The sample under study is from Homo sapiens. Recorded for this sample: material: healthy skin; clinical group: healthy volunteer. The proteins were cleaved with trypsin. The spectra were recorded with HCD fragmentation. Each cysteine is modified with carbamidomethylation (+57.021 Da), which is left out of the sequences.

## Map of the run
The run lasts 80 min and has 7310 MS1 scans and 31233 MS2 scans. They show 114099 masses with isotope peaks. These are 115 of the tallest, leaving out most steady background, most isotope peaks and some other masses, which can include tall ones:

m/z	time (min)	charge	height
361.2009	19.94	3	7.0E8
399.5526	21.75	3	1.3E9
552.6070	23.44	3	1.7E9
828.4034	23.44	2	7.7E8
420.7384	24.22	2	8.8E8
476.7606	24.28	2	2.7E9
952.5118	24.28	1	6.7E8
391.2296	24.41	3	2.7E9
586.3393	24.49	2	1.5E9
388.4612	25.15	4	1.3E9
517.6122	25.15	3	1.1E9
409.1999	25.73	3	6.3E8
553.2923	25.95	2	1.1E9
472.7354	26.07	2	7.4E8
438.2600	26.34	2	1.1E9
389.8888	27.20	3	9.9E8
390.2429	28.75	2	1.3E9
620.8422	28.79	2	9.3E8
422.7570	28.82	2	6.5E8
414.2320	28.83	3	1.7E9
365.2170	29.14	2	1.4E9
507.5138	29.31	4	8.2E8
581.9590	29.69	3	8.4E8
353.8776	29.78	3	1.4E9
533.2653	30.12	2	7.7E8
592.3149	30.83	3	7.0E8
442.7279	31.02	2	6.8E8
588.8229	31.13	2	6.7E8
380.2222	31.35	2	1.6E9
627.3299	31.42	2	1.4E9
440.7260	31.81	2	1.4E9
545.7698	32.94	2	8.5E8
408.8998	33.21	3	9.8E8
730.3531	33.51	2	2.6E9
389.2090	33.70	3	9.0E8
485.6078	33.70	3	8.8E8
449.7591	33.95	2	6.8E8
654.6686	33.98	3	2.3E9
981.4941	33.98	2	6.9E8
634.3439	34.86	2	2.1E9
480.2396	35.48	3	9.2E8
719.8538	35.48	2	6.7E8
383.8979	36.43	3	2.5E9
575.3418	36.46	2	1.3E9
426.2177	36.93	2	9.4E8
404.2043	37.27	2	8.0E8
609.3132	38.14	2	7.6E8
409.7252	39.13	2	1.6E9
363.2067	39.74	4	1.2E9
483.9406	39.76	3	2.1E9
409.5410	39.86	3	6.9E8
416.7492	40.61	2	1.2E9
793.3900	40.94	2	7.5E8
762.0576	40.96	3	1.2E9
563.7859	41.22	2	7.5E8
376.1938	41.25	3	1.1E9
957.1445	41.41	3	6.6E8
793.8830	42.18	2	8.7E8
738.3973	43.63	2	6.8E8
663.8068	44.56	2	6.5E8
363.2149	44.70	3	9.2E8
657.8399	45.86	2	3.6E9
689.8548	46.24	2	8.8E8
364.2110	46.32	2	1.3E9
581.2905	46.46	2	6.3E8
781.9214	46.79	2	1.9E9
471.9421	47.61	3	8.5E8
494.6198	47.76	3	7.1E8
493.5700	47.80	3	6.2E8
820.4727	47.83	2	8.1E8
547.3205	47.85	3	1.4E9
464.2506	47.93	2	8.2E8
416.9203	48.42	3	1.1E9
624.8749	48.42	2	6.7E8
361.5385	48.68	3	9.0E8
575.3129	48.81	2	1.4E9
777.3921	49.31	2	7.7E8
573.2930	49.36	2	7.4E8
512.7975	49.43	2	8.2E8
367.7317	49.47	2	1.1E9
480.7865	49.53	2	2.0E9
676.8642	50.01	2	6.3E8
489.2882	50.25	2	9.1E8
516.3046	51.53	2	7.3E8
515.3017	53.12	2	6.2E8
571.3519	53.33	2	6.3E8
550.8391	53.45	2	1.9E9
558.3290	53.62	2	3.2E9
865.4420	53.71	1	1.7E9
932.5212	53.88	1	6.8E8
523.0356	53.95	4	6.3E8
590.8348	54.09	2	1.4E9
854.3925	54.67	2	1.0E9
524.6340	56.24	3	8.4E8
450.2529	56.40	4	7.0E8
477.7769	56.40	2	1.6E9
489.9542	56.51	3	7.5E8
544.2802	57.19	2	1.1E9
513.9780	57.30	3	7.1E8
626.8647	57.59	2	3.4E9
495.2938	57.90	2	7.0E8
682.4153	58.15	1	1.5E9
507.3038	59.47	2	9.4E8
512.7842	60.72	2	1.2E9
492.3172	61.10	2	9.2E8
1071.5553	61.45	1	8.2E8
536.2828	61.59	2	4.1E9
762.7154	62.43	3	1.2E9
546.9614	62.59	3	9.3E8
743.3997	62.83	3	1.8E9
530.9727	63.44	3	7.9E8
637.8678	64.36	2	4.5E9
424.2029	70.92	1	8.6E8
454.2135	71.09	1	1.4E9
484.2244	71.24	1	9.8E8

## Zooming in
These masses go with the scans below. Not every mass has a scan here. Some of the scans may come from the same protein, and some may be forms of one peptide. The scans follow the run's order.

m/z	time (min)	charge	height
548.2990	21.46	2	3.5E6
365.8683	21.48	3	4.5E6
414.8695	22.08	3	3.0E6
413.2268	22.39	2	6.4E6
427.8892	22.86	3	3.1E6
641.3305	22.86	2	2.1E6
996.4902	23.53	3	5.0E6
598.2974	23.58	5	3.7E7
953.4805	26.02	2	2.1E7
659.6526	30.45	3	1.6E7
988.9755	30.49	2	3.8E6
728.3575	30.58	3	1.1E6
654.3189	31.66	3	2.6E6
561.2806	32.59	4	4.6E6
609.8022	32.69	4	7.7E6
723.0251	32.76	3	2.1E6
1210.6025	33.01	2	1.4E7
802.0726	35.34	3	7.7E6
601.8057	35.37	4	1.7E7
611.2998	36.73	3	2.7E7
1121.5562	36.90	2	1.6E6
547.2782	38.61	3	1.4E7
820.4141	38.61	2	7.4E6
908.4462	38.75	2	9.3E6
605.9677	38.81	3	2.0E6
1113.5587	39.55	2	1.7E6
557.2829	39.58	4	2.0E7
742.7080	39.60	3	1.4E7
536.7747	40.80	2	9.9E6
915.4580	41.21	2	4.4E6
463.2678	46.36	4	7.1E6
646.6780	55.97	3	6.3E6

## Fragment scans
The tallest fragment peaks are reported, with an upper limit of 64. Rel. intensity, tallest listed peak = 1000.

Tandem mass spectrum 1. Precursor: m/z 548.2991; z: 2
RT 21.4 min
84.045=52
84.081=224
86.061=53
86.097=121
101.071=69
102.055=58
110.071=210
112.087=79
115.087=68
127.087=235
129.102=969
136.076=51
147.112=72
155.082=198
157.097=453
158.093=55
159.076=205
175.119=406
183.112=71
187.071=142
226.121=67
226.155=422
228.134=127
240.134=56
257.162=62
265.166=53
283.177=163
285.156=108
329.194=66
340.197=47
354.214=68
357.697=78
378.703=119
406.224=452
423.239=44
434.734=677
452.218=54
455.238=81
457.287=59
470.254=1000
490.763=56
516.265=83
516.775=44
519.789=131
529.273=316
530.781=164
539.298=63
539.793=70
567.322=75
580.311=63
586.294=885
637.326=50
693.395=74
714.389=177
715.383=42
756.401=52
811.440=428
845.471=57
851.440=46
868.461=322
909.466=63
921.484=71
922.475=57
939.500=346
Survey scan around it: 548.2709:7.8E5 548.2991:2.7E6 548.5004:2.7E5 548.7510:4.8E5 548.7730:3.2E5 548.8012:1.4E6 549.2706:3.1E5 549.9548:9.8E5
First choice: GVAGPKGPAGER
Confidence: firm, 99%
Marked peaks: 84.045 E-H2O immonium, 84.081 K-NH3 immonium, 102.055 E immonium, 112.087 R-NH3 immonium, 127.087 int GP-CO, 129.102 a(2), 155.082 int GP, 157.097 b(2), 158.093 y(1)-NH3, 159.076 int GE-CO, 175.119 y(1), 187.071 int GE, 226.121 int AGP, 226.155 int PK, 228.134 b(3), 257.162 a(4), 283.177 int GPK, 285.156 b(4), 340.197 int GPKG, 354.214 int AGPK, 357.697 y(7) 2+, 406.224 y(8) 2+, 434.734 y(9) 2+, 470.254 y(10) 2+, 519.789 y(11) 2+, 529.273 y(5), 539.298 precursor-H2O 2+, 567.322 b(7), 586.294 y(6), 714.389 y(7), 811.440 y(8), 851.440 y(9)-NH3, 868.461 y(9), 921.484 b(11), 922.475 y(10)-NH3, 939.500 y(10)

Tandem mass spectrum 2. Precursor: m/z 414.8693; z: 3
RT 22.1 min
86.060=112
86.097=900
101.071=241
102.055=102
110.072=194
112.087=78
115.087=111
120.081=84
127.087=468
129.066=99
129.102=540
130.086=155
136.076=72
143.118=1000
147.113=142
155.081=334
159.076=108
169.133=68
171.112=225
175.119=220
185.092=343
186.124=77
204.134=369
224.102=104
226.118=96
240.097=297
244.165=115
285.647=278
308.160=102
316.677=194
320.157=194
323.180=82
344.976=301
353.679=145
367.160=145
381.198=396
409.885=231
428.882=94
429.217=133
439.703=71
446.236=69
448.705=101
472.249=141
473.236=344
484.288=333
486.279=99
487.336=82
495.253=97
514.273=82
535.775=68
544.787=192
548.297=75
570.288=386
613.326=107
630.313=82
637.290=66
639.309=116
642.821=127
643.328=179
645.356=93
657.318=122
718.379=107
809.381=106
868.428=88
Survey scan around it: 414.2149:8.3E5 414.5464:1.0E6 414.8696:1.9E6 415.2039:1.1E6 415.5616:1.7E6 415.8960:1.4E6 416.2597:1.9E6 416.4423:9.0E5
First choice: GLTGSP(ox)GSPGPDGK
Confidence: speculative, 35%
Marked peaks: 86.097 L/I immonium, 129.102 y(1)-H2O, 130.086 y(1)-NH3, 143.118 a(2), 147.113 y(1), 171.112 b(2), 186.124 y(2)-H2O, 204.134 y(2), 244.165 a(3), 285.647 y(6) 2+, 320.157 y(7)-H2O 2+, 367.160 int PGPD, 448.705 y(10)-H2O 2+, 473.236 y(5), 570.288 y(6), 639.309 y(7)-H2O, 657.318 y(7), 809.381 b(10)-H2O

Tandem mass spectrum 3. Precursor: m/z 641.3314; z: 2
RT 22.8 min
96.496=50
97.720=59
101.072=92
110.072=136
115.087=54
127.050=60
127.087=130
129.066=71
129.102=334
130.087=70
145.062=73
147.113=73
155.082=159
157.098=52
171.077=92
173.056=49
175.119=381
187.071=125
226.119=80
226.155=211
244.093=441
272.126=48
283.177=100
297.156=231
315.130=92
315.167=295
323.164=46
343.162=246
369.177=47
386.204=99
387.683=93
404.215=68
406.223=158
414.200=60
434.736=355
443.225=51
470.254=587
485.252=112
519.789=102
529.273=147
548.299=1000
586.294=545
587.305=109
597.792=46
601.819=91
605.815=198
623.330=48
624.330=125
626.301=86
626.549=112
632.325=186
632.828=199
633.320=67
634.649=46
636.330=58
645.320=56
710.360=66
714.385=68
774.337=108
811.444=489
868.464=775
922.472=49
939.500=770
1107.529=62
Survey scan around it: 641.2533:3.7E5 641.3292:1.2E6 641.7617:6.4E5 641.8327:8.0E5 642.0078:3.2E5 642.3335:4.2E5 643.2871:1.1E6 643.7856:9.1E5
Against scan 1, the neutral mass is about 186.06 Da heavier. The peaks in common include scan 1's y(7), y(8), y(8) 2+, y(9), y(9) 2+, y(10), y(10) 2+ and y(11) 2+. Moved by the same mass: scan 1's b(2) to 343.162 (b(4) here), b(3) to 414.200 (b(5) here).
First choice: ADGVAGPKGPAGER
Confidence: firm, 99%
Marked peaks: 101.072 int AG-CO, 127.087 int GP-CO, 129.066 int AG, 129.102 int GV-CO, 145.062 int DG-CO, 155.082 int GP, 157.098 int GV, 173.056 int DG, 175.119 y(1), 187.071 b(2), 226.119 int AGP, 226.155 int PK, 244.093 b(3), 272.126 int DGV, 283.177 int GPK, 315.167 a(4), 343.162 b(4), 386.204 a(5), 406.223 y(8) 2+, 414.200 b(5), 434.736 y(9) 2+, 470.254 y(10) 2+, 519.789 y(11) 2+, 529.273 y(5), 548.299 y(12) 2+, 586.294 y(6), 605.815 y(13) 2+, 632.325 precursor-H2O 2+, 632.828 precursor-H2O 2+ isotope, 714.385 y(7), 811.444 y(8), 868.464 y(9), 922.472 y(10)-NH3, 939.500 y(10)

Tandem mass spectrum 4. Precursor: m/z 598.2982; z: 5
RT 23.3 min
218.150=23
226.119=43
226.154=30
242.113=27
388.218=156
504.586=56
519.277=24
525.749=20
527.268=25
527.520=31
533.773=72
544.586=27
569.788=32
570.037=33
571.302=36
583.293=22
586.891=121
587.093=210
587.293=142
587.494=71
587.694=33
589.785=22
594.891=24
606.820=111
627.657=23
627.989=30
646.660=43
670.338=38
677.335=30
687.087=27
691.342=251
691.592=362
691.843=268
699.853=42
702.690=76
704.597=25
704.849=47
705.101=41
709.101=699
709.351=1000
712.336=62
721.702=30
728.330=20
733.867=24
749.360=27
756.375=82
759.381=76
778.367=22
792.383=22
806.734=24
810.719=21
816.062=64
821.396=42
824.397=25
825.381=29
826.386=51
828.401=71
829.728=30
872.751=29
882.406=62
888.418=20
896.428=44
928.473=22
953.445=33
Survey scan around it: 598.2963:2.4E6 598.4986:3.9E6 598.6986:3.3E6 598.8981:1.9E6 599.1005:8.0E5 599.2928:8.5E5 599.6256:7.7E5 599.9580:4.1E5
First choice: GPAGERGSP(ox)GPAGPKGSP(ox)GEAGRP(ox)GEAGLP(ox)GAK
Confidence: fair, 70%
Marked peaks: 218.150 y(2), 226.119 b(3), 242.113 int P(ox)GA, 388.218 y(4), 504.586 y(16) 3+, 525.749 b(12) 2+, 571.302 y(12) 2+, 586.891 y(32) 5+, 587.093 y(32) 5+ isotope, 587.293 y(32) 5+ 2nd isotope, 587.494 y(32) 5+ 3rd isotope, 594.891 precursor-NH3 5+, 606.820 y(13) 2+, 627.657 y(20) 3+, 627.989 y(20) 3+ isotope, 646.660 y(21) 3+, 670.338 y(22) 3+, 691.342 y(15)-NH3 2+, 691.843 y(15)-NH3 2+ isotope, 699.853 y(15) 2+, 702.690 y(23) 3+, 712.336 b(8), 721.702 y(24) 3+, 756.375 y(16) 2+, 759.381 y(25) 3+, 810.719 b(27) 3+, 825.381 b(9), 828.401 y(18) 2+, 829.728 b(28) 3+, 882.406 b(10), 888.418 b(20) 2+, 928.473 y(10)

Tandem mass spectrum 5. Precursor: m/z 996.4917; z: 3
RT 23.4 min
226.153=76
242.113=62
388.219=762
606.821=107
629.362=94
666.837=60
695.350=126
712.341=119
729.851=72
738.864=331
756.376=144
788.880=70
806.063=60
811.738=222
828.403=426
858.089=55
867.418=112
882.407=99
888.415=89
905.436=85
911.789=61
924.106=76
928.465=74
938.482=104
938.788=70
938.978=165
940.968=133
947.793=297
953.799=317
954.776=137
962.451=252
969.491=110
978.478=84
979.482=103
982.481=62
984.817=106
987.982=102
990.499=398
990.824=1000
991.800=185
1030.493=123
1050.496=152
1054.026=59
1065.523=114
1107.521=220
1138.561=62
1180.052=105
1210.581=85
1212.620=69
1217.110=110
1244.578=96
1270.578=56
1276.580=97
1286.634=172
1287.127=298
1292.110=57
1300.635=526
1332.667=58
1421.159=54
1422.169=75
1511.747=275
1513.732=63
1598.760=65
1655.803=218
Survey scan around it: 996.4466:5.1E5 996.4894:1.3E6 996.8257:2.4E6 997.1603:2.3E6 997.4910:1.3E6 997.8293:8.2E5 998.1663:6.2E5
First choice: GPAGERGSP(ox)GPAGPKGSP(ox)GEAGRP(ox)GEAGLP(ox)GAK
Confidence: tentative, 40%
Marked peaks: 226.153 int PK, 242.113 int P(ox)GA, 388.219 y(4), 606.821 y(13) 2+, 629.362 y(7), 666.837 b(15) 2+, 695.350 b(16) 2+, 712.341 b(8), 729.851 b(17)-H2O 2+, 738.864 b(17) 2+, 756.376 y(16) 2+, 828.403 y(18) 2+, 882.407 b(10), 888.415 b(20) 2+, 928.465 y(10), 940.968 y(20) 2+, 969.491 y(21) 2+, 990.499 precursor-H2O 3+, 990.824 precursor-NH3 3+, 1030.493 b(23) 2+, 1050.496 b(12), 1107.521 b(13), 1138.561 y(25) 2+, 1180.052 b(26) 2+, 1210.581 y(27) 2+, 1212.620 y(13), 1292.110 b(29)-NH3 2+, 1300.635 b(29) 2+, 1332.667 b(15), 1421.159 b(32) 2+, 1511.747 y(16), 1598.760 y(17), 1655.803 y(18)

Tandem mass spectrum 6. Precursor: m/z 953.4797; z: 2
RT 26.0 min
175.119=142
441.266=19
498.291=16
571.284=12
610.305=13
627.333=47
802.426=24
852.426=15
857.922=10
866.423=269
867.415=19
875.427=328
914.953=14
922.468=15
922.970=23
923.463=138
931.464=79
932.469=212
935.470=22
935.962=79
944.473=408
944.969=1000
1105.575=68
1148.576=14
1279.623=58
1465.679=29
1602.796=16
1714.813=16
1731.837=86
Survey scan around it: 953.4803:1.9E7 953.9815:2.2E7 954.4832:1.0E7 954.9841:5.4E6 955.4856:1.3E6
First choice: RGARGEP(ox)GPTGLP(ox)GPP(ox)GER
Confidence: speculative, 25%
Other contenders: RGARGEPGP(ox)TGLP(ox)GPP(ox)GER - speculative, 10%
Marked peaks for the first candidate: 175.119 y(1), 441.266 b(4), 498.291 b(5), 571.284 y(5), 610.305 b(6)-NH3, 627.333 b(6), 866.423 b(18) 2+, 875.427 y(18) 2+, 944.473 precursor-H2O 2+, 944.969 precursor-NH3 2+, 1148.576 b(12)-NH3, 1279.623 y(13), 1465.679 y(15), 1602.796 b(17), 1714.813 b(18)-NH3, 1731.837 b(18)

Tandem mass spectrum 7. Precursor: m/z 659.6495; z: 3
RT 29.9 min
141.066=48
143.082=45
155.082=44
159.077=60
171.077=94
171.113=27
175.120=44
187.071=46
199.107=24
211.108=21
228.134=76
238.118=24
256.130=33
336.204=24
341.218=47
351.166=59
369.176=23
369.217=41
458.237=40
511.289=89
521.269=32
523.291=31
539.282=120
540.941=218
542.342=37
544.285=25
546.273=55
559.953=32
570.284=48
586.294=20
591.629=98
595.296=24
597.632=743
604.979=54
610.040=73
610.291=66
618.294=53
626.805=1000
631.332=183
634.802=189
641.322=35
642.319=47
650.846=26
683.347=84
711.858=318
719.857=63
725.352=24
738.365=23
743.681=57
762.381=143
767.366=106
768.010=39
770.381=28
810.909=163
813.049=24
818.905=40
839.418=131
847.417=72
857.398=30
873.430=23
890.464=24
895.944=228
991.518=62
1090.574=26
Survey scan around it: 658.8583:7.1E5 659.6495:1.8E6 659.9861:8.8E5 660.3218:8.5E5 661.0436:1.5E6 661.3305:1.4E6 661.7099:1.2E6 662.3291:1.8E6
First choice: GEP(ox)GPTGLP(ox)GPPGERGGP(ox)GSR
Confidence: speculative, 30%
Other contenders: GEP(ox)GPTGLP(ox)GPP(ox)GERGGPGSR - speculative, 5%
Marked peaks for the first candidate: 143.082 int P(ox)G-CO, 155.082 int GP, 159.077 a(2), 171.077 int P(ox)G, 171.113 int GL, 175.120 y(1), 187.071 b(2), 199.107 int PT, 238.118 int GPT-H2O, 256.130 int GPT, 369.176 int P(ox)GPT, 539.282 int P(ox)GPTGL, 559.953 y(18) 3+, 570.284 y(12) 2+, 597.632 y(19) 3+, 618.294 y(13)-NH3 2+, 626.805 y(13) 2+, 683.347 y(14) 2+, 711.858 y(15) 2+, 725.352 b(8), 762.381 y(16) 2+, 810.909 y(17) 2+, 839.418 y(18) 2+, 895.944 y(19) 2+

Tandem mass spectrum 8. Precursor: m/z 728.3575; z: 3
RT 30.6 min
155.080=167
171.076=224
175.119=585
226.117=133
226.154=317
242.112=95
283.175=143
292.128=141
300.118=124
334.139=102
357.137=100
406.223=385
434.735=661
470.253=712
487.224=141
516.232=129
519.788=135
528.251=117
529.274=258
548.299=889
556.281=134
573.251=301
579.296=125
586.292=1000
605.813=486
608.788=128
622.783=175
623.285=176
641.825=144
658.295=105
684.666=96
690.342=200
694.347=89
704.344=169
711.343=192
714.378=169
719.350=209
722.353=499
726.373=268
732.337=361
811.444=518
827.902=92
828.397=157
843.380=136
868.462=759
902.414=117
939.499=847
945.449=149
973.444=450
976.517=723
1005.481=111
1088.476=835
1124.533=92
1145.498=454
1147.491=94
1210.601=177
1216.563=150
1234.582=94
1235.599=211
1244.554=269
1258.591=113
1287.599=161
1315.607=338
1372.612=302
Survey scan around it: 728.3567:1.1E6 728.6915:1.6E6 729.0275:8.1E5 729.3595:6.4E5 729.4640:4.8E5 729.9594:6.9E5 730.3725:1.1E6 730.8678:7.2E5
Against scan 3, the neutral mass is about 901.40 Da heavier. The peaks in common include that scan's y(8) 2+, y(9), y(9) 2+, y(10), y(10) 2+, y(11) 2+, y(12) 2+ and y(13) 2+. Shifted by that mass: that scan's b(2) to 1088.476 (b(12) here), b(3) to 1145.498 (b(13) here), b(4) to 1244.554 (b(14) here), b(5) to 1315.607 (b(15) here).
First choice: GGP(ox)GSRGFP(ox)GADGVAGPKGPAGER
Confidence: fair, 65%
Marked peaks: 155.080 int GP, 171.076 int GP(ox), 175.119 y(1), 226.117 int AGP, 226.154 int PK, 242.112 int P(ox)GA, 283.175 int GPK, 357.137 int P(ox)GAD, 406.223 y(8) 2+, 434.735 y(9) 2+, 470.253 y(10) 2+, 487.224 b(11) 2+, 519.788 y(11) 2+, 528.251 b(6), 529.274 y(5), 548.299 y(12) 2+, 573.251 b(13) 2+, 586.292 y(6), 605.813 y(13) 2+, 622.783 b(14) 2+, 623.285 b(14) 2+ isotope, 658.295 b(15) 2+, 690.342 y(22) 3+, 704.344 a(8), 714.378 y(7), 722.353 precursor-H2O 3+, 726.373 y(16) 2+, 732.337 b(8), 811.444 y(8), 827.902 b(19) 2+, 828.397 y(18) 2+, 868.462 y(9), 902.414 b(10), 939.499 y(10), 945.449 a(11), 973.444 b(11), 1088.476 b(12), 1145.498 b(13), 1210.601 y(13), 1216.563 a(14), 1244.554 b(14), 1287.599 a(15), 1315.607 b(15), 1372.612 b(16)

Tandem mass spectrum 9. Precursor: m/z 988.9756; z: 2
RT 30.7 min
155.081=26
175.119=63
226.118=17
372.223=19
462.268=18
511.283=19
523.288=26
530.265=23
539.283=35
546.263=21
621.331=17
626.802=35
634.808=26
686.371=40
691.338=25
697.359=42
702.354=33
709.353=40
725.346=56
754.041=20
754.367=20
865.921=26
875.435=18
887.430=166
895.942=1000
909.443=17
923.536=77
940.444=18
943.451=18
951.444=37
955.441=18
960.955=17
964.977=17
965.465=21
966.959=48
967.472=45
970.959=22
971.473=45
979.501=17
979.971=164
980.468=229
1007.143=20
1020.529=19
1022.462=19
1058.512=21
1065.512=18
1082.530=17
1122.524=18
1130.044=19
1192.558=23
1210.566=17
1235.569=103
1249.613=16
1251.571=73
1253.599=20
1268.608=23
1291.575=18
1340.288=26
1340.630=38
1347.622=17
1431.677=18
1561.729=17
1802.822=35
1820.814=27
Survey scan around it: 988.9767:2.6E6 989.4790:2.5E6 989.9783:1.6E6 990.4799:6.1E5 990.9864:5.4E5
First choice: GEP(ox)GPTGLP(ox)GPP(ox)GERGGPGSR
Confidence: speculative, 30%
Marked peaks: 155.081 int GP, 175.119 y(1), 530.265 y(6), 539.283 int P(ox)GPTGL, 626.802 y(13) 2+, 686.371 y(7), 725.346 b(8), 887.430 y(19)-NH3 2+, 895.942 y(19) 2+, 951.444 y(20)-H2O 2+, 967.472 y(10)-H2O, 979.971 precursor-H2O 2+, 980.468 precursor-NH3 2+, 1065.512 y(11)-NH3, 1082.530 y(11), 1122.524 y(12)-NH3, 1235.569 y(13)-NH3, 1291.575 b(14), 1561.729 b(17), 1802.822 b(20)

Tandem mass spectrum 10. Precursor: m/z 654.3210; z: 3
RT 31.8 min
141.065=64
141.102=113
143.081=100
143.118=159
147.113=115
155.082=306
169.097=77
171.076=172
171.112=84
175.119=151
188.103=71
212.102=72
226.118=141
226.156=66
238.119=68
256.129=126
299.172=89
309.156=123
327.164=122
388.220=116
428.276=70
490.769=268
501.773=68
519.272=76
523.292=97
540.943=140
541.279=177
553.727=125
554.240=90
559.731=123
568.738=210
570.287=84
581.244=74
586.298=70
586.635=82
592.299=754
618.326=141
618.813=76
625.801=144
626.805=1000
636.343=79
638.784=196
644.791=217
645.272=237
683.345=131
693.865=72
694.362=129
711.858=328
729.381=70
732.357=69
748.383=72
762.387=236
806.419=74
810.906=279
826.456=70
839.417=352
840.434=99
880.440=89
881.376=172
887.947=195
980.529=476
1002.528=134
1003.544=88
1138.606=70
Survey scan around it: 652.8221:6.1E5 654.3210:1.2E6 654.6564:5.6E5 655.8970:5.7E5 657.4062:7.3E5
First choice: GEPGPTGLP(ox)GPP(ox)GERGGPGSR
Confidence: speculative, 15%
Other contenders: GEPGPTGLP(ox)GPPGERGGP(ox)GSR - speculative, 15%
Marked peaks for the first candidate: 175.119 y(1), 212.102 int GGP, 256.129 a(3), 570.287 y(12) 2+, 592.299 y(19) 3+, 626.805 y(13) 2+, 683.345 y(14) 2+, 711.858 y(15) 2+, 762.387 y(16) 2+, 810.906 y(17) 2+, 839.417 y(18) 2+, 887.947 y(19) 2+

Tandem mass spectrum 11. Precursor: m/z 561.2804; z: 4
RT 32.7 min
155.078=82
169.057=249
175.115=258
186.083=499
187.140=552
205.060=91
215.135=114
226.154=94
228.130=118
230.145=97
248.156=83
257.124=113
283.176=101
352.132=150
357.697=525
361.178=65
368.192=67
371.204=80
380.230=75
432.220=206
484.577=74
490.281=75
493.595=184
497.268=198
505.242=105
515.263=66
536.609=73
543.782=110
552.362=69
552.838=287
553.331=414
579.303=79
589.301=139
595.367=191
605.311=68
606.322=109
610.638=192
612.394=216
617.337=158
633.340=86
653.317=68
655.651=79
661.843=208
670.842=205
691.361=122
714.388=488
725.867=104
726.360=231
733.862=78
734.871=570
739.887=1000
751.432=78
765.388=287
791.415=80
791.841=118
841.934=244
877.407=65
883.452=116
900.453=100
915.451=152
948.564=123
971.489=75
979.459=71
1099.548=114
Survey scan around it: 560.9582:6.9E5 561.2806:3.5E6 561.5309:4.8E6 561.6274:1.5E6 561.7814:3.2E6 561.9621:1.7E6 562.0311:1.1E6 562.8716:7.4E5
First choice: GQAGVM(ox)GFPGPKGAAGEPGKAGER
Confidence: firm, 99%
Marked peaks: 257.124 b(3), 283.176 int GPK, 352.132 int M(ox)GF, 357.697 y(7) 2+, 361.178 y(3), 380.230 int PGPK, 432.220 y(4), 493.595 y(16) 3+, 610.638 y(19) 3+, 617.337 y(6), 691.361 y(15) 2+, 714.388 y(7), 739.887 y(16) 2+, 841.934 y(18) 2+, 883.452 y(19)-CH4SO 2+, 900.453 y(9), 915.451 y(19) 2+, 971.489 y(10), 1099.548 y(12)

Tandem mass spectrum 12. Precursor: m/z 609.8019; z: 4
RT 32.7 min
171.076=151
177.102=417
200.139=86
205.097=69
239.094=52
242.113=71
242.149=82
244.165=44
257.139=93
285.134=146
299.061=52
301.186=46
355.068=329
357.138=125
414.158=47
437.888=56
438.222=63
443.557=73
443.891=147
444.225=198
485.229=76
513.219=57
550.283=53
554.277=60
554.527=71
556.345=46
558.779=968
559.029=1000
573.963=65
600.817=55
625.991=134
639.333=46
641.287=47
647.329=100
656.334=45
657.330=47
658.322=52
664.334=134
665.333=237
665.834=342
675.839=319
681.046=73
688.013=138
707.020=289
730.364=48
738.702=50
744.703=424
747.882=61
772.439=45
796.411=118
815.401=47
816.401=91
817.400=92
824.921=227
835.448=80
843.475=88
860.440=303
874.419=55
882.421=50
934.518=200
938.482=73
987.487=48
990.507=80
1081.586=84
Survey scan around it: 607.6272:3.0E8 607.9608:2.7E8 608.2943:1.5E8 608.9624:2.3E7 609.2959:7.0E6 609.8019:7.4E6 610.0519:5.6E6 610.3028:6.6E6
First choice: GFP(ox)GADGVAGP(ox)KGPAGERGSP(ox)GPAGPK
Confidence: speculative, 35%
Marked peaks: 177.102 a(2), 205.097 b(2), 242.113 int P(ox)GA, 244.165 y(2), 301.186 y(3), 357.138 int P(ox)GAD, 414.158 int P(ox)GADG, 550.283 y(18) 3+, 554.277 y(12)-H2O 2+, 558.779 y(25) 4+, 559.029 y(25) 4+ isotope, 573.963 y(19) 3+, 625.991 y(21) 3+, 647.329 y(14) 2+, 664.334 y(22) 3+, 675.839 y(15) 2+, 688.013 y(23) 3+, 707.020 y(24) 3+, 744.703 y(25) 3+, 796.411 y(17) 2+, 816.401 y(18)-NH3 2+, 824.921 y(18) 2+, 860.440 y(19) 2+, 938.482 y(21) 2+, 987.487 y(22)-NH3 2+

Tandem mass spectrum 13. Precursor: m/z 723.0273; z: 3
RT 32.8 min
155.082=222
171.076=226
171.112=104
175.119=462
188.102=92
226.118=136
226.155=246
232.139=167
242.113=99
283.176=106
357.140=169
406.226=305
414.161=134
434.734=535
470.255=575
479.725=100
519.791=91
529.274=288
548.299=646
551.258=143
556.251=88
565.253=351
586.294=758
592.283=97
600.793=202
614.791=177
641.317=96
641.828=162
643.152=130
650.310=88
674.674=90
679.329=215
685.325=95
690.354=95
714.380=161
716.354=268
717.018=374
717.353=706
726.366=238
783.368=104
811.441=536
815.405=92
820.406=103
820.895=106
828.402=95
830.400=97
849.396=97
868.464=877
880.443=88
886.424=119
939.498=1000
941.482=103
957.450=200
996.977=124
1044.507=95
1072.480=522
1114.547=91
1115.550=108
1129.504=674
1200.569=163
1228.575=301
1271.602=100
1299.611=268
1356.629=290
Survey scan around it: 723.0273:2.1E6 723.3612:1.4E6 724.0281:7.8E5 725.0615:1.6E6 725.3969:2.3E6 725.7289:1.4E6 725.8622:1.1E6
Relative to scan 3, the neutral mass is about 885.41 Da heavier. Recurring here: that scan's y(8), y(8) 2+, y(9), y(9) 2+, y(10), y(10) 2+, y(11) 2+ and y(12) 2+. Shifted by that mass: scan 3's b(2) to 1072.480 (b(12) here), b(3) to 1129.504 (b(13) here), b(4) to 1228.575 (b(14) here), b(5) to 1299.611 (b(15) here).
First choice: GGPGSRGFP(ox)GADGVAGPKGPAGER
Confidence: fair, 70%
Marked peaks: 155.082 int GP, 171.076 int P(ox)G, 171.112 int VA, 175.119 y(1), 226.118 int AGP, 226.155 int PK, 242.113 int PGS, 283.176 int GPK, 357.140 int P(ox)GAD, 406.226 y(8) 2+, 414.161 int P(ox)GADG, 434.734 y(9) 2+, 470.255 y(10) 2+, 519.791 y(11) 2+, 529.274 y(5), 548.299 y(12) 2+, 556.251 b(13)-H2O 2+, 565.253 b(13) 2+, 586.294 y(6), 614.791 b(14) 2+, 650.310 b(15) 2+, 714.380 y(7), 716.354 b(8), 717.018 precursor-H2O 3+, 717.353 precursor-NH3 3+, 726.366 y(16) 2+, 811.441 y(8), 828.402 y(18) 2+, 868.464 y(9), 886.424 b(10), 939.498 y(10), 957.450 b(11), 996.977 b(23) 2+, 1072.480 b(12), 1129.504 b(13), 1200.569 a(14), 1228.575 b(14), 1299.611 b(15), 1356.629 b(16)

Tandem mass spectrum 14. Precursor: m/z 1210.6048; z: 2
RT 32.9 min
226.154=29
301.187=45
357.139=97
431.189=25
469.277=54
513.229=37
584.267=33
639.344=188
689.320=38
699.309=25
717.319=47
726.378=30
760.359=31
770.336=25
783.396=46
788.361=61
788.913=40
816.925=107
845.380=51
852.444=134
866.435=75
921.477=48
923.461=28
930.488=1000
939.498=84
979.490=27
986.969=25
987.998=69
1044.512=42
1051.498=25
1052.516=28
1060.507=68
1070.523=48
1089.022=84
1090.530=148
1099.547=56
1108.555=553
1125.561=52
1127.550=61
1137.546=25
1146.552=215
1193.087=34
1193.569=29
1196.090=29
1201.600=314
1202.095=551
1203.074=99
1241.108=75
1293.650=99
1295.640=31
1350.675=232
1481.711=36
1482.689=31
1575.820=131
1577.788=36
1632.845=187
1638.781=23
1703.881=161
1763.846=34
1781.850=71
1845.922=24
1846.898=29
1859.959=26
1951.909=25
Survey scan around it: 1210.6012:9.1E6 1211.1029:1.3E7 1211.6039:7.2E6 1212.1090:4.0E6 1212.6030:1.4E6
First choice: GFP(ox)GADGVAGPKGPAGERGSP(ox)GPAGPK
Confidence: fair, 70%
Marked peaks: 226.154 y(2)-H2O, 301.187 y(3), 357.139 int P(ox)GAD, 469.277 y(5), 513.229 int P(ox)GADGV, 639.344 y(7), 689.320 a(8), 699.309 b(8)-H2O, 717.319 b(8), 726.378 y(8), 760.359 a(9), 783.396 y(9), 788.361 b(9), 816.925 y(18) 2+, 845.380 b(10), 852.444 y(19) 2+, 930.488 y(21) 2+, 939.498 y(10), 979.490 y(22)-NH3 2+, 987.998 y(22) 2+, 1052.516 b(12)-H2O, 1060.507 b(24) 2+, 1070.523 b(12), 1089.022 b(25) 2+, 1099.547 y(25)-H2O 2+, 1108.555 y(25) 2+, 1125.561 y(12), 1127.550 b(13), 1137.546 b(26) 2+, 1201.600 precursor-H2O 2+, 1202.095 precursor-NH3 2+, 1293.650 y(14), 1295.640 b(15), 1350.675 y(15), 1481.711 b(17), 1575.820 y(17), 1632.845 y(18), 1703.881 y(19), 1763.846 b(20)-H2O, 1781.850 b(20), 1859.959 y(21), 1951.909 b(22)

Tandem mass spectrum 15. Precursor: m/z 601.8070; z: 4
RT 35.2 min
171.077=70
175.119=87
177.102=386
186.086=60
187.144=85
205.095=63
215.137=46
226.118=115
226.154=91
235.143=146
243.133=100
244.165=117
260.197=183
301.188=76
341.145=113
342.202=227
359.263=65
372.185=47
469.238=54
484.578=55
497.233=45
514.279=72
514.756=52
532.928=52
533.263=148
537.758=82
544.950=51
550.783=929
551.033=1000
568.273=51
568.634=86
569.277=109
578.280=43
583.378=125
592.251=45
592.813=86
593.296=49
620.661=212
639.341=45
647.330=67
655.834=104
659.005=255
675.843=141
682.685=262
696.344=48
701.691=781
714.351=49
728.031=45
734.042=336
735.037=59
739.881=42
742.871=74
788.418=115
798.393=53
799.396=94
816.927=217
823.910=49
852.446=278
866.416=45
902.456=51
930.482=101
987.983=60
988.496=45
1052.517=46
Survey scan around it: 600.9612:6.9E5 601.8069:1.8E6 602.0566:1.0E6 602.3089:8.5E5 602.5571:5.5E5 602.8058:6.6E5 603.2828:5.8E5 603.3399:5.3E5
First choice: GFPGADGVAGPKGPAGERGSP(ox)GPAGPK
Confidence: fair, 70%
Marked peaks: 171.077 int P(ox)G, 177.102 a(2), 205.095 b(2), 226.118 int PGA, 226.154 y(2)-H2O, 235.143 y(5) 2+, 244.165 y(2), 301.188 y(3), 341.145 int PGAD, 497.233 int PGADGV, 544.950 y(18) 3+, 550.783 y(25) 4+, 551.033 y(25) 4+ isotope, 568.634 y(19) 3+, 620.661 y(21) 3+, 639.341 y(7), 647.330 y(14) 2+, 659.005 y(22) 3+, 675.843 y(15) 2+, 682.685 y(23) 3+, 701.691 y(24) 3+, 734.042 y(25) 3+, 739.881 y(16) 2+, 788.418 y(17) 2+, 816.927 y(18) 2+, 852.446 y(19) 2+, 930.482 y(21) 2+, 1052.517 b(24) 2+

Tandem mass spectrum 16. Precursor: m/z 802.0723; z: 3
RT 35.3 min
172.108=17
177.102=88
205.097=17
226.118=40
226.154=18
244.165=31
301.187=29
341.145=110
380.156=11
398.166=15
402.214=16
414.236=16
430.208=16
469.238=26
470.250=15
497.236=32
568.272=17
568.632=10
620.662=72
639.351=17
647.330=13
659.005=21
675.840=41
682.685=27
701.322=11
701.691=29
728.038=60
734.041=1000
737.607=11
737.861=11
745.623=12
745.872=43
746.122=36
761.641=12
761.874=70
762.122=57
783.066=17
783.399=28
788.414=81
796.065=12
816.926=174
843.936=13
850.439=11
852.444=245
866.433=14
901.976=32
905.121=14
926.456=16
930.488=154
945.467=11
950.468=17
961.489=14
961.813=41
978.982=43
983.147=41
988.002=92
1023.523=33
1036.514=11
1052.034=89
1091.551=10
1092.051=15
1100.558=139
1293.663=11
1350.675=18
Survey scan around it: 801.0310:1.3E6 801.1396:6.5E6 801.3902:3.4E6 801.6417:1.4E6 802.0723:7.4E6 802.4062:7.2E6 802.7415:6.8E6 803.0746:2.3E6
First choice: GFPGADGVAGPKGPAGERGSP(ox)GPAGPK
Confidence: fair, 65%
Marked peaks: 177.102 a(2), 205.097 b(2), 226.118 int PGA, 226.154 y(2)-H2O, 244.165 y(2), 301.187 y(3), 341.145 int PGAD, 398.166 int PGADG, 402.214 a(5), 430.208 b(5), 470.250 y(10) 2+, 497.236 int PGADGV, 639.351 y(7), 647.330 y(14) 2+, 675.840 y(15) 2+, 701.322 b(8), 701.691 y(24) 3+, 734.041 y(25) 3+, 783.066 y(26) 3+, 783.399 y(9), 788.414 y(17) 2+, 796.065 precursor-H2O 3+, 816.926 y(18) 2+, 843.936 y(19)-NH3 2+, 852.444 y(19) 2+, 901.976 y(20) 2+, 930.488 y(21) 2+, 988.002 y(22) 2+, 1023.523 y(23) 2+, 1036.514 b(12)-H2O, 1052.034 y(24) 2+, 1091.551 y(25)-H2O 2+, 1092.051 y(25)-NH3 2+, 1100.558 y(25) 2+, 1293.663 y(14), 1350.675 y(15)

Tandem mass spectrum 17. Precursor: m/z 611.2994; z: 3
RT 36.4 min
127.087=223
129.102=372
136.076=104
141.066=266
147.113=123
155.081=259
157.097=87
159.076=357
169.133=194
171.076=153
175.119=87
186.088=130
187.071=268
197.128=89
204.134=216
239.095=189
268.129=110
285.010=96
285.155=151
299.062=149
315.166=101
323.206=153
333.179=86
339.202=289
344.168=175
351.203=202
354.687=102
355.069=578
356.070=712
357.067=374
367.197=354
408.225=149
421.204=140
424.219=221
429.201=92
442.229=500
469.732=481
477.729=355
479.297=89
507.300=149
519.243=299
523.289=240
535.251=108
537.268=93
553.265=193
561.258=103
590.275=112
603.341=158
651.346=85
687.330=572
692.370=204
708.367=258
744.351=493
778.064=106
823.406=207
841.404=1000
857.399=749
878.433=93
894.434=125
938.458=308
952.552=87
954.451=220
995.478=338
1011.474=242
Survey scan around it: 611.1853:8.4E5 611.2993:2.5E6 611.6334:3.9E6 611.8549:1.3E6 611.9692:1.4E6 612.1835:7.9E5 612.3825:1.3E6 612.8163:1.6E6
First choice: GEP(ox)GPVGVQGPPGPAGEEGK
Confidence: tentative, 55%
Other contenders: GEPGPVGVQGPP(ox)GPAGEEGK - speculative, 10%
Marked peaks for the first candidate: 129.102 y(1)-H2O, 147.113 y(1), 159.076 a(2), 187.071 b(2), 204.134 y(2), 268.129 int P(ox)GP, 285.155 int GVQ, 315.166 y(3)-H2O, 333.179 y(3), 344.168 y(7) 2+, 367.197 int P(ox)GPV, 421.204 y(9) 2+, 424.219 int P(ox)GPVG, 469.732 y(10) 2+, 519.243 y(5), 523.289 int P(ox)GPVGV, 535.251 b(6)-H2O, 553.265 b(6), 590.275 y(6), 687.330 y(7), 744.351 y(8), 823.406 y(18) 2+, 841.404 y(9), 894.434 b(10), 938.458 y(10), 995.478 y(11)

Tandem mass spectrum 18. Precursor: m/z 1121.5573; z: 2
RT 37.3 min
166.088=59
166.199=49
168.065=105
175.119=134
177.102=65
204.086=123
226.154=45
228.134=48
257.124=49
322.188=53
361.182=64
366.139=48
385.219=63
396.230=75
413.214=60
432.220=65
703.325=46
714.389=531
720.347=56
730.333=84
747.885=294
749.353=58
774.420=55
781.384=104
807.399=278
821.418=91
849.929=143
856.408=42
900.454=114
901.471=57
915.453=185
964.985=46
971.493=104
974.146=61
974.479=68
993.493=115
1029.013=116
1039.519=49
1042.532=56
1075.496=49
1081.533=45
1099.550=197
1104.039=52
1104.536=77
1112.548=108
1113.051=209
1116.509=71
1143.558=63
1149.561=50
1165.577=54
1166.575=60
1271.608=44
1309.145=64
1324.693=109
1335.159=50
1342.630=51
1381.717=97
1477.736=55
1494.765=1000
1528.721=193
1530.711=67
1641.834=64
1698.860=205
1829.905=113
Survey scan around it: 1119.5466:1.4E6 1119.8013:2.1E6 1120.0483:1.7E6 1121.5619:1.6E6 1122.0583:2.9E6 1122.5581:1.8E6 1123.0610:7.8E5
Same neutral mass as scan 11, at another charge, but 5 min later. A modification may sit on another residue here, which would move the fragments between the two sites. The peaks in common include that scan's b(3), y(3), y(4), y(7), y(9), y(10), y(12) and y(19) 2+.
First choice: GQAGVMGFP(ox)GPKGAAGEPGKAGER
Confidence: firm, 99%
Marked peaks: 175.119 y(1), 226.154 int PK, 228.134 int AGV, 257.124 b(3), 361.182 y(3), 385.219 a(5), 413.214 b(5), 432.220 y(4), 714.389 y(7), 730.333 b(8)-H2O, 747.885 y(16) 2+, 821.418 y(17) 2+, 849.929 y(18) 2+, 900.454 y(9), 915.453 y(19) 2+, 964.985 y(20) 2+, 971.493 y(10), 993.493 y(21) 2+, 1029.013 y(22) 2+, 1042.532 y(11), 1081.533 y(12)-H2O, 1099.550 y(12), 1112.548 precursor-H2O 2+, 1113.051 precursor-NH3 2+, 1143.558 b(12), 1271.608 b(14), 1324.693 y(14), 1381.717 y(15), 1477.736 y(16)-NH3, 1494.765 y(16), 1528.721 b(17), 1641.834 y(17), 1698.860 y(18), 1829.905 y(19)

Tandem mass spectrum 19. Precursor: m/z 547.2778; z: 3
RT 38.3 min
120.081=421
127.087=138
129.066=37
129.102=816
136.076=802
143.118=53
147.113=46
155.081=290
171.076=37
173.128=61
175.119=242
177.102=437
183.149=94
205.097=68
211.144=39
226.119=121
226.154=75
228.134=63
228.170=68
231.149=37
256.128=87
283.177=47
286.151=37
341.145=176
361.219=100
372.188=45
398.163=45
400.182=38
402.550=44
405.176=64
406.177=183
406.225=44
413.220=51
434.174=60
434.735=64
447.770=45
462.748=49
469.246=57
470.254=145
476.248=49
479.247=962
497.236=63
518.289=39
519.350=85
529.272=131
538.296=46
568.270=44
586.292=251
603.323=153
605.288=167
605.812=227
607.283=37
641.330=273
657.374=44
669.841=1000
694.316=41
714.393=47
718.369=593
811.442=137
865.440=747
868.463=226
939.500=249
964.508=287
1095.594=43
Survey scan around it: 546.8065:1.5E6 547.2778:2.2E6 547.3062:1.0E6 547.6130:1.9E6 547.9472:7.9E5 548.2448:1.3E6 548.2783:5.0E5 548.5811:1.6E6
Against scan 3, this peptide measures about 358.16 Da heavier. Recurring here: scan 3's y(7), y(8), y(8) 2+, y(9), y(9) 2+, y(10), y(10) 2+ and y(13) 2+.
First choice: GFPGADGVAGPKGPAGER
Confidence: firm, 99%
Marked peaks: 120.081 F immonium, 127.087 int PG-CO, 129.066 int GA, 155.081 int PG, 175.119 y(1), 177.102 a(2), 205.097 b(2), 226.119 int PGA, 226.154 int PK, 228.134 int GVA, 283.177 int GPK, 286.151 y(2)-H2O, 341.145 int PGAD, 398.163 int PGADG, 406.225 y(8) 2+, 434.735 y(9) 2+, 470.254 y(10) 2+, 479.247 y(16) 3+, 497.236 int PGADGV, 529.272 y(5), 586.292 y(6), 605.812 y(13) 2+, 641.330 y(14) 2+, 669.841 y(15) 2+, 714.393 y(7), 718.369 y(16) 2+, 811.442 y(8), 868.463 y(9), 939.500 y(10), 1095.594 y(12)

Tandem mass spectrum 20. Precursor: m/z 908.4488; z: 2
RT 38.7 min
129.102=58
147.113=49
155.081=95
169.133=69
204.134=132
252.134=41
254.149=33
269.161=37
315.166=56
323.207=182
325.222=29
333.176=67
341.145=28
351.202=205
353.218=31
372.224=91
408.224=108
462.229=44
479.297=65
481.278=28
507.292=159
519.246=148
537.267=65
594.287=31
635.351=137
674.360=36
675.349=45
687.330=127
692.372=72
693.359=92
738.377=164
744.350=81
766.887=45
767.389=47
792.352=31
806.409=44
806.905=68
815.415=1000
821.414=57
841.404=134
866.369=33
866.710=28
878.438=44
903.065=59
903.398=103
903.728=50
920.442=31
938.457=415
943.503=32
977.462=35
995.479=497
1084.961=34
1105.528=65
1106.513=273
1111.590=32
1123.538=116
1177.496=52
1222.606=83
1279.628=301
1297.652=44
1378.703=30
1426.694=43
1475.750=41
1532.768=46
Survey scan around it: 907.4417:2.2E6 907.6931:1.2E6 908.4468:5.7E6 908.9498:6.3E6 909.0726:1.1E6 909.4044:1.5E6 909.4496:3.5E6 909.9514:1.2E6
First choice: GEPGPVGVQGPPGPAGEEGK
Confidence: firm, 99%
Marked peaks: 129.102 y(1)-H2O, 147.113 y(1), 155.081 int PG, 204.134 y(2), 252.134 int PGP, 254.149 int GPV, 315.166 y(3)-H2O, 333.176 y(3), 341.145 b(4), 351.202 int PGPV, 353.218 int PVGV, 408.224 int PGPVG, 481.278 int PVGVQ, 507.292 int PGPVGV, 519.246 y(5), 537.267 b(6), 594.287 b(7), 675.349 b(8)-H2O, 687.330 y(7), 693.359 b(8), 738.377 y(16) 2+, 744.350 y(8), 766.887 y(17) 2+, 767.389 y(17) 2+ isotope, 806.409 y(18)-H2O 2+, 806.905 y(18)-NH3 2+, 815.415 y(18) 2+, 821.414 b(9), 841.404 y(9), 878.438 b(10), 920.442 y(10)-H2O, 938.457 y(10), 977.462 y(11)-H2O, 995.479 y(11), 1105.528 y(12)-H2O, 1106.513 y(12)-NH3, 1123.538 y(12), 1222.606 y(13), 1279.628 y(14), 1297.652 b(15), 1378.703 y(15), 1475.750 y(16), 1532.768 y(17)

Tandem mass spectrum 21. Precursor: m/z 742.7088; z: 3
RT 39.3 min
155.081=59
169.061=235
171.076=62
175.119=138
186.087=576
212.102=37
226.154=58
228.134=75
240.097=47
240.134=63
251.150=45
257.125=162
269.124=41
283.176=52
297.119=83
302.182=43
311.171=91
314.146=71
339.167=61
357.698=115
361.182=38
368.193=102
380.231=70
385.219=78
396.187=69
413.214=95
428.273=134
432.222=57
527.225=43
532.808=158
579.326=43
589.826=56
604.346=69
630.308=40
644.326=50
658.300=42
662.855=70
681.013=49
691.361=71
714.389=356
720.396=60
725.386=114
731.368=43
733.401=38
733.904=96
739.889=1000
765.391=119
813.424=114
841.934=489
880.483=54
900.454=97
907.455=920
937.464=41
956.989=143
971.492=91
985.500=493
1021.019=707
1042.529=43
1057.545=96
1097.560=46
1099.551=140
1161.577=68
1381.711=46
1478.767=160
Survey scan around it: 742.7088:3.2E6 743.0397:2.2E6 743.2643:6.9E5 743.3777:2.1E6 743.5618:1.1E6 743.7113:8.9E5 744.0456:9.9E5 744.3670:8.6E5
Against scan 11, the neutral mass is about 15.99 Da lighter. The peaks in common include scan 11's y(7), y(7) 2+, y(9), y(10), y(12), y(15) 2+, y(16) 2+ and y(18) 2+. Shifted by that mass, divided by the ion's charge: that scan's y(19) 2+ to 907.455.
First choice: GQAGVMGFPGPKGAAGEPGKAGER
Confidence: firm, 99%
Marked peaks: 155.081 int PG, 169.061 b(2)-NH3, 175.119 y(1), 186.087 b(2), 226.154 int PK, 228.134 int AGV, 240.097 b(3)-NH3, 257.125 b(3), 283.176 int GPK, 297.119 b(4)-NH3, 314.146 b(4), 357.698 y(7) 2+, 361.182 y(3), 380.231 int PGPK, 385.219 a(5), 396.187 b(5)-NH3, 413.214 b(5), 432.222 y(4), 527.225 b(6)-NH3, 662.855 y(14) 2+, 681.013 y(22) 3+, 691.361 y(15) 2+, 714.389 y(7), 739.889 y(16) 2+, 813.424 y(17) 2+, 841.934 y(18) 2+, 900.454 y(9), 907.455 y(19) 2+, 956.989 y(20) 2+, 971.492 y(10), 985.500 y(21) 2+, 1021.019 y(22) 2+, 1042.529 y(11), 1099.551 y(12), 1381.711 y(15), 1478.767 y(16)

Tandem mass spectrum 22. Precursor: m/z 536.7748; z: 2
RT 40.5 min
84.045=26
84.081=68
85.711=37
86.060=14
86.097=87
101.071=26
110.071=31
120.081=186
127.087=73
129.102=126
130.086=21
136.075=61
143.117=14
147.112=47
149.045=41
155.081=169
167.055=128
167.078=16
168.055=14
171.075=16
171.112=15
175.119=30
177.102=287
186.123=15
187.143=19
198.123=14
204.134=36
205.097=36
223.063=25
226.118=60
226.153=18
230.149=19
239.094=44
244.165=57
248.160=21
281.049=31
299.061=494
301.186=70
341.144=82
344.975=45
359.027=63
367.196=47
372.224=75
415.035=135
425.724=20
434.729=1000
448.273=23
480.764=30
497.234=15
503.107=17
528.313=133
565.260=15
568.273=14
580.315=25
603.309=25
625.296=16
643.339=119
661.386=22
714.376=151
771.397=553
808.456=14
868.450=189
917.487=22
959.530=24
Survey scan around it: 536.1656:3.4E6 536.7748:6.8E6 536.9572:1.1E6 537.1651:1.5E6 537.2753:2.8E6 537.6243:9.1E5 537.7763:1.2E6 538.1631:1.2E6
Against scan 19, the neutral mass is about 567.28 Da lighter. Shared peaks include that scan's b(2). Shifted by that mass: scan 19's y(7) to 147.112 (y(1) here), y(8) to 244.165 (y(2) here), y(9) to 301.186 (y(3) here), y(10) to 372.224 (y(4) here), y(12) to 528.313 (y(6) here).
First choice: GFPGADGVAGPK
Confidence: firm, 99%
Marked peaks: 84.081 K-NH3 immonium, 120.081 F immonium, 127.087 int PG-CO, 129.102 y(1)-H2O, 130.086 y(1)-NH3, 143.117 int VA-CO, 147.112 y(1), 155.081 int PG, 171.112 int VA, 177.102 a(2), 205.097 b(2), 226.118 int PGA, 226.153 y(2)-H2O, 244.165 y(2), 301.186 y(3), 341.144 int PGAD, 372.224 y(4), 425.724 y(10)-H2O 2+, 434.729 y(10) 2+, 497.234 int PGADGV, 528.313 y(6), 643.339 y(7), 714.376 y(8), 771.397 y(9), 868.450 y(10)

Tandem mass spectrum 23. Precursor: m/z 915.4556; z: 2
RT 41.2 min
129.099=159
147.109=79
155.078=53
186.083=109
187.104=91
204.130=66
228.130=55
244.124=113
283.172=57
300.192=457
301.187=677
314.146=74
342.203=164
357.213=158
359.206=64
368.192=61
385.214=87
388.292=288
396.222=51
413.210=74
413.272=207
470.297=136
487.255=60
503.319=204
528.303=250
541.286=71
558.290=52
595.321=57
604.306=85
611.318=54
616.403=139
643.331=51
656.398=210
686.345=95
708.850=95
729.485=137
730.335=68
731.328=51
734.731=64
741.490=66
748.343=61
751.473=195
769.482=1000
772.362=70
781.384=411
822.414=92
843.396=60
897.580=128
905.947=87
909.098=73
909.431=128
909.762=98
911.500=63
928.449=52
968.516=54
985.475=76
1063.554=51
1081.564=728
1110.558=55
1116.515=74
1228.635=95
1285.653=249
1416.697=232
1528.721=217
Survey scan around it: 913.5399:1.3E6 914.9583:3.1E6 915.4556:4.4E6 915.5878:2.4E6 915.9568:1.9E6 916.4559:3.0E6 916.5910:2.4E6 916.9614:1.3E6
First choice: GQAGVMGFP(ox)GPKGAAGEPGK isolated at M+1
Confidence: firm, 99%
Marked peaks: 301.187 y(3), 314.146 b(4), 396.222 int P(ox)GPK, 413.210 b(5), 487.255 y(5), 541.286 y(12) 2+, 558.290 y(6), 611.318 y(7)-H2O, 643.331 y(14) 2+, 686.345 y(8), 708.850 y(15) 2+, 730.335 b(8)-H2O, 748.343 b(8), 822.414 y(18) 2+, 905.947 precursor-H2O 2+, 911.500 y(10), 968.516 y(11), 1063.554 y(12)-H2O, 1081.564 y(12), 1228.635 y(13), 1285.653 y(14), 1416.697 y(15), 1528.721 b(17)

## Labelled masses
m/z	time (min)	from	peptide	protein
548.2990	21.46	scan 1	GVAGPKGPAGER	COL1A1
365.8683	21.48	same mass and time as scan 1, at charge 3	GVAGPKGPAGER	COL1A1
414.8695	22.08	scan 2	GLTGSP(ox)GSPGPDGK (only a guess)	COL1A1, if the peptide is right
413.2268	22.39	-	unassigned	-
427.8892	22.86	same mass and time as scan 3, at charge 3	ADGVAGPKGPAGER	COL1A1
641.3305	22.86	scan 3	ADGVAGPKGPAGER	COL1A1
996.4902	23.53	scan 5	GPAGERGSP(ox)GPAGPKGSP(ox)GEAGRP(ox)GEAGLP(ox)GAK (only a guess)	COL1A1, if the peptide is right
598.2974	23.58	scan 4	GPAGERGSP(ox)GPAGPKGSP(ox)GEAGRP(ox)GEAGLP(ox)GAK (uncertain)	COL1A1, if the peptide is right
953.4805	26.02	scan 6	RGARGEP(ox)GPTGLP(ox)GPP(ox)GER (only a guess)	COL1A1, if the peptide is right
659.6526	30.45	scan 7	GEP(ox)GPTGLP(ox)GPPGERGGP(ox)GSR (only a guess)	COL1A1, if the peptide is right
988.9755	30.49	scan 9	GEP(ox)GPTGLP(ox)GPP(ox)GERGGPGSR (only a guess)	COL1A1, if the peptide is right
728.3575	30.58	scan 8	GGP(ox)GSRGFP(ox)GADGVAGPKGPAGER (uncertain)	COL1A1, if the peptide is right
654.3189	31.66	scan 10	GEPGPTGLP(ox)GPP(ox)GERGGPGSR (only a guess)	COL1A1, if the peptide is right
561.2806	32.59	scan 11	GQAGVM(ox)GFPGPKGAAGEPGKAGER	COL1A1
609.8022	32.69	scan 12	GFP(ox)GADGVAGP(ox)KGPAGERGSP(ox)GPAGPK (only a guess)	COL1A1, if the peptide is right
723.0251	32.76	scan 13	GGPGSRGFP(ox)GADGVAGPKGPAGER (uncertain)	COL1A1, if the peptide is right
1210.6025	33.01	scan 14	GFP(ox)GADGVAGPKGPAGERGSP(ox)GPAGPK (uncertain)	COL1A1, if the peptide is right
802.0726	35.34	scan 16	GFPGADGVAGPKGPAGERGSP(ox)GPAGPK (uncertain)	COL1A1, if the peptide is right
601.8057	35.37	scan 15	GFPGADGVAGPKGPAGERGSP(ox)GPAGPK (uncertain)	COL1A1, if the peptide is right
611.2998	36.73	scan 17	GEP(ox)GPVGVQGPPGPAGEEGK (uncertain)	COL1A1, if the peptide is right
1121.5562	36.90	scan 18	GQAGVMGFP(ox)GPKGAAGEPGKAGER	COL1A1
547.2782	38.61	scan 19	GFPGADGVAGPKGPAGER	COL1A1
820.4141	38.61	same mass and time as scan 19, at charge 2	GFPGADGVAGPKGPAGER	COL1A1
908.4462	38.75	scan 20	GEPGPVGVQGPPGPAGEEGK	COL1A1
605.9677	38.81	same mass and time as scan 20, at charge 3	GEPGPVGVQGPPGPAGEEGK	COL1A1
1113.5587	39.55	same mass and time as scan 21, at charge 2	GQAGVMGFPGPKGAAGEPGKAGER	COL1A1
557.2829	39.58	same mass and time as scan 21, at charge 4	GQAGVMGFPGPKGAAGEPGKAGER	COL1A1
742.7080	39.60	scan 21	GQAGVMGFPGPKGAAGEPGKAGER	COL1A1
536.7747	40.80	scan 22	GFPGADGVAGPK	COL1A1
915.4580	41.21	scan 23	GQAGVMGFP(ox)GPKGAAGEPGK isolated at M+1	COL1A1
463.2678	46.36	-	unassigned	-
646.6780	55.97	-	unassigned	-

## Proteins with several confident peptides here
- Scans 1, 3, 11, 18, 19, 20, 21, 22 and 23: 7 peptides of Collagen alpha-1(I) chain (COL1A1, P02452). These scans cover residues 449-468, 494-511 and 575-598 of its 1464 residues. Scans 2, 4, 5, 6, 7, 8, 9, 10, 12, 13, 14, 15, 16 and 17 may belong here too.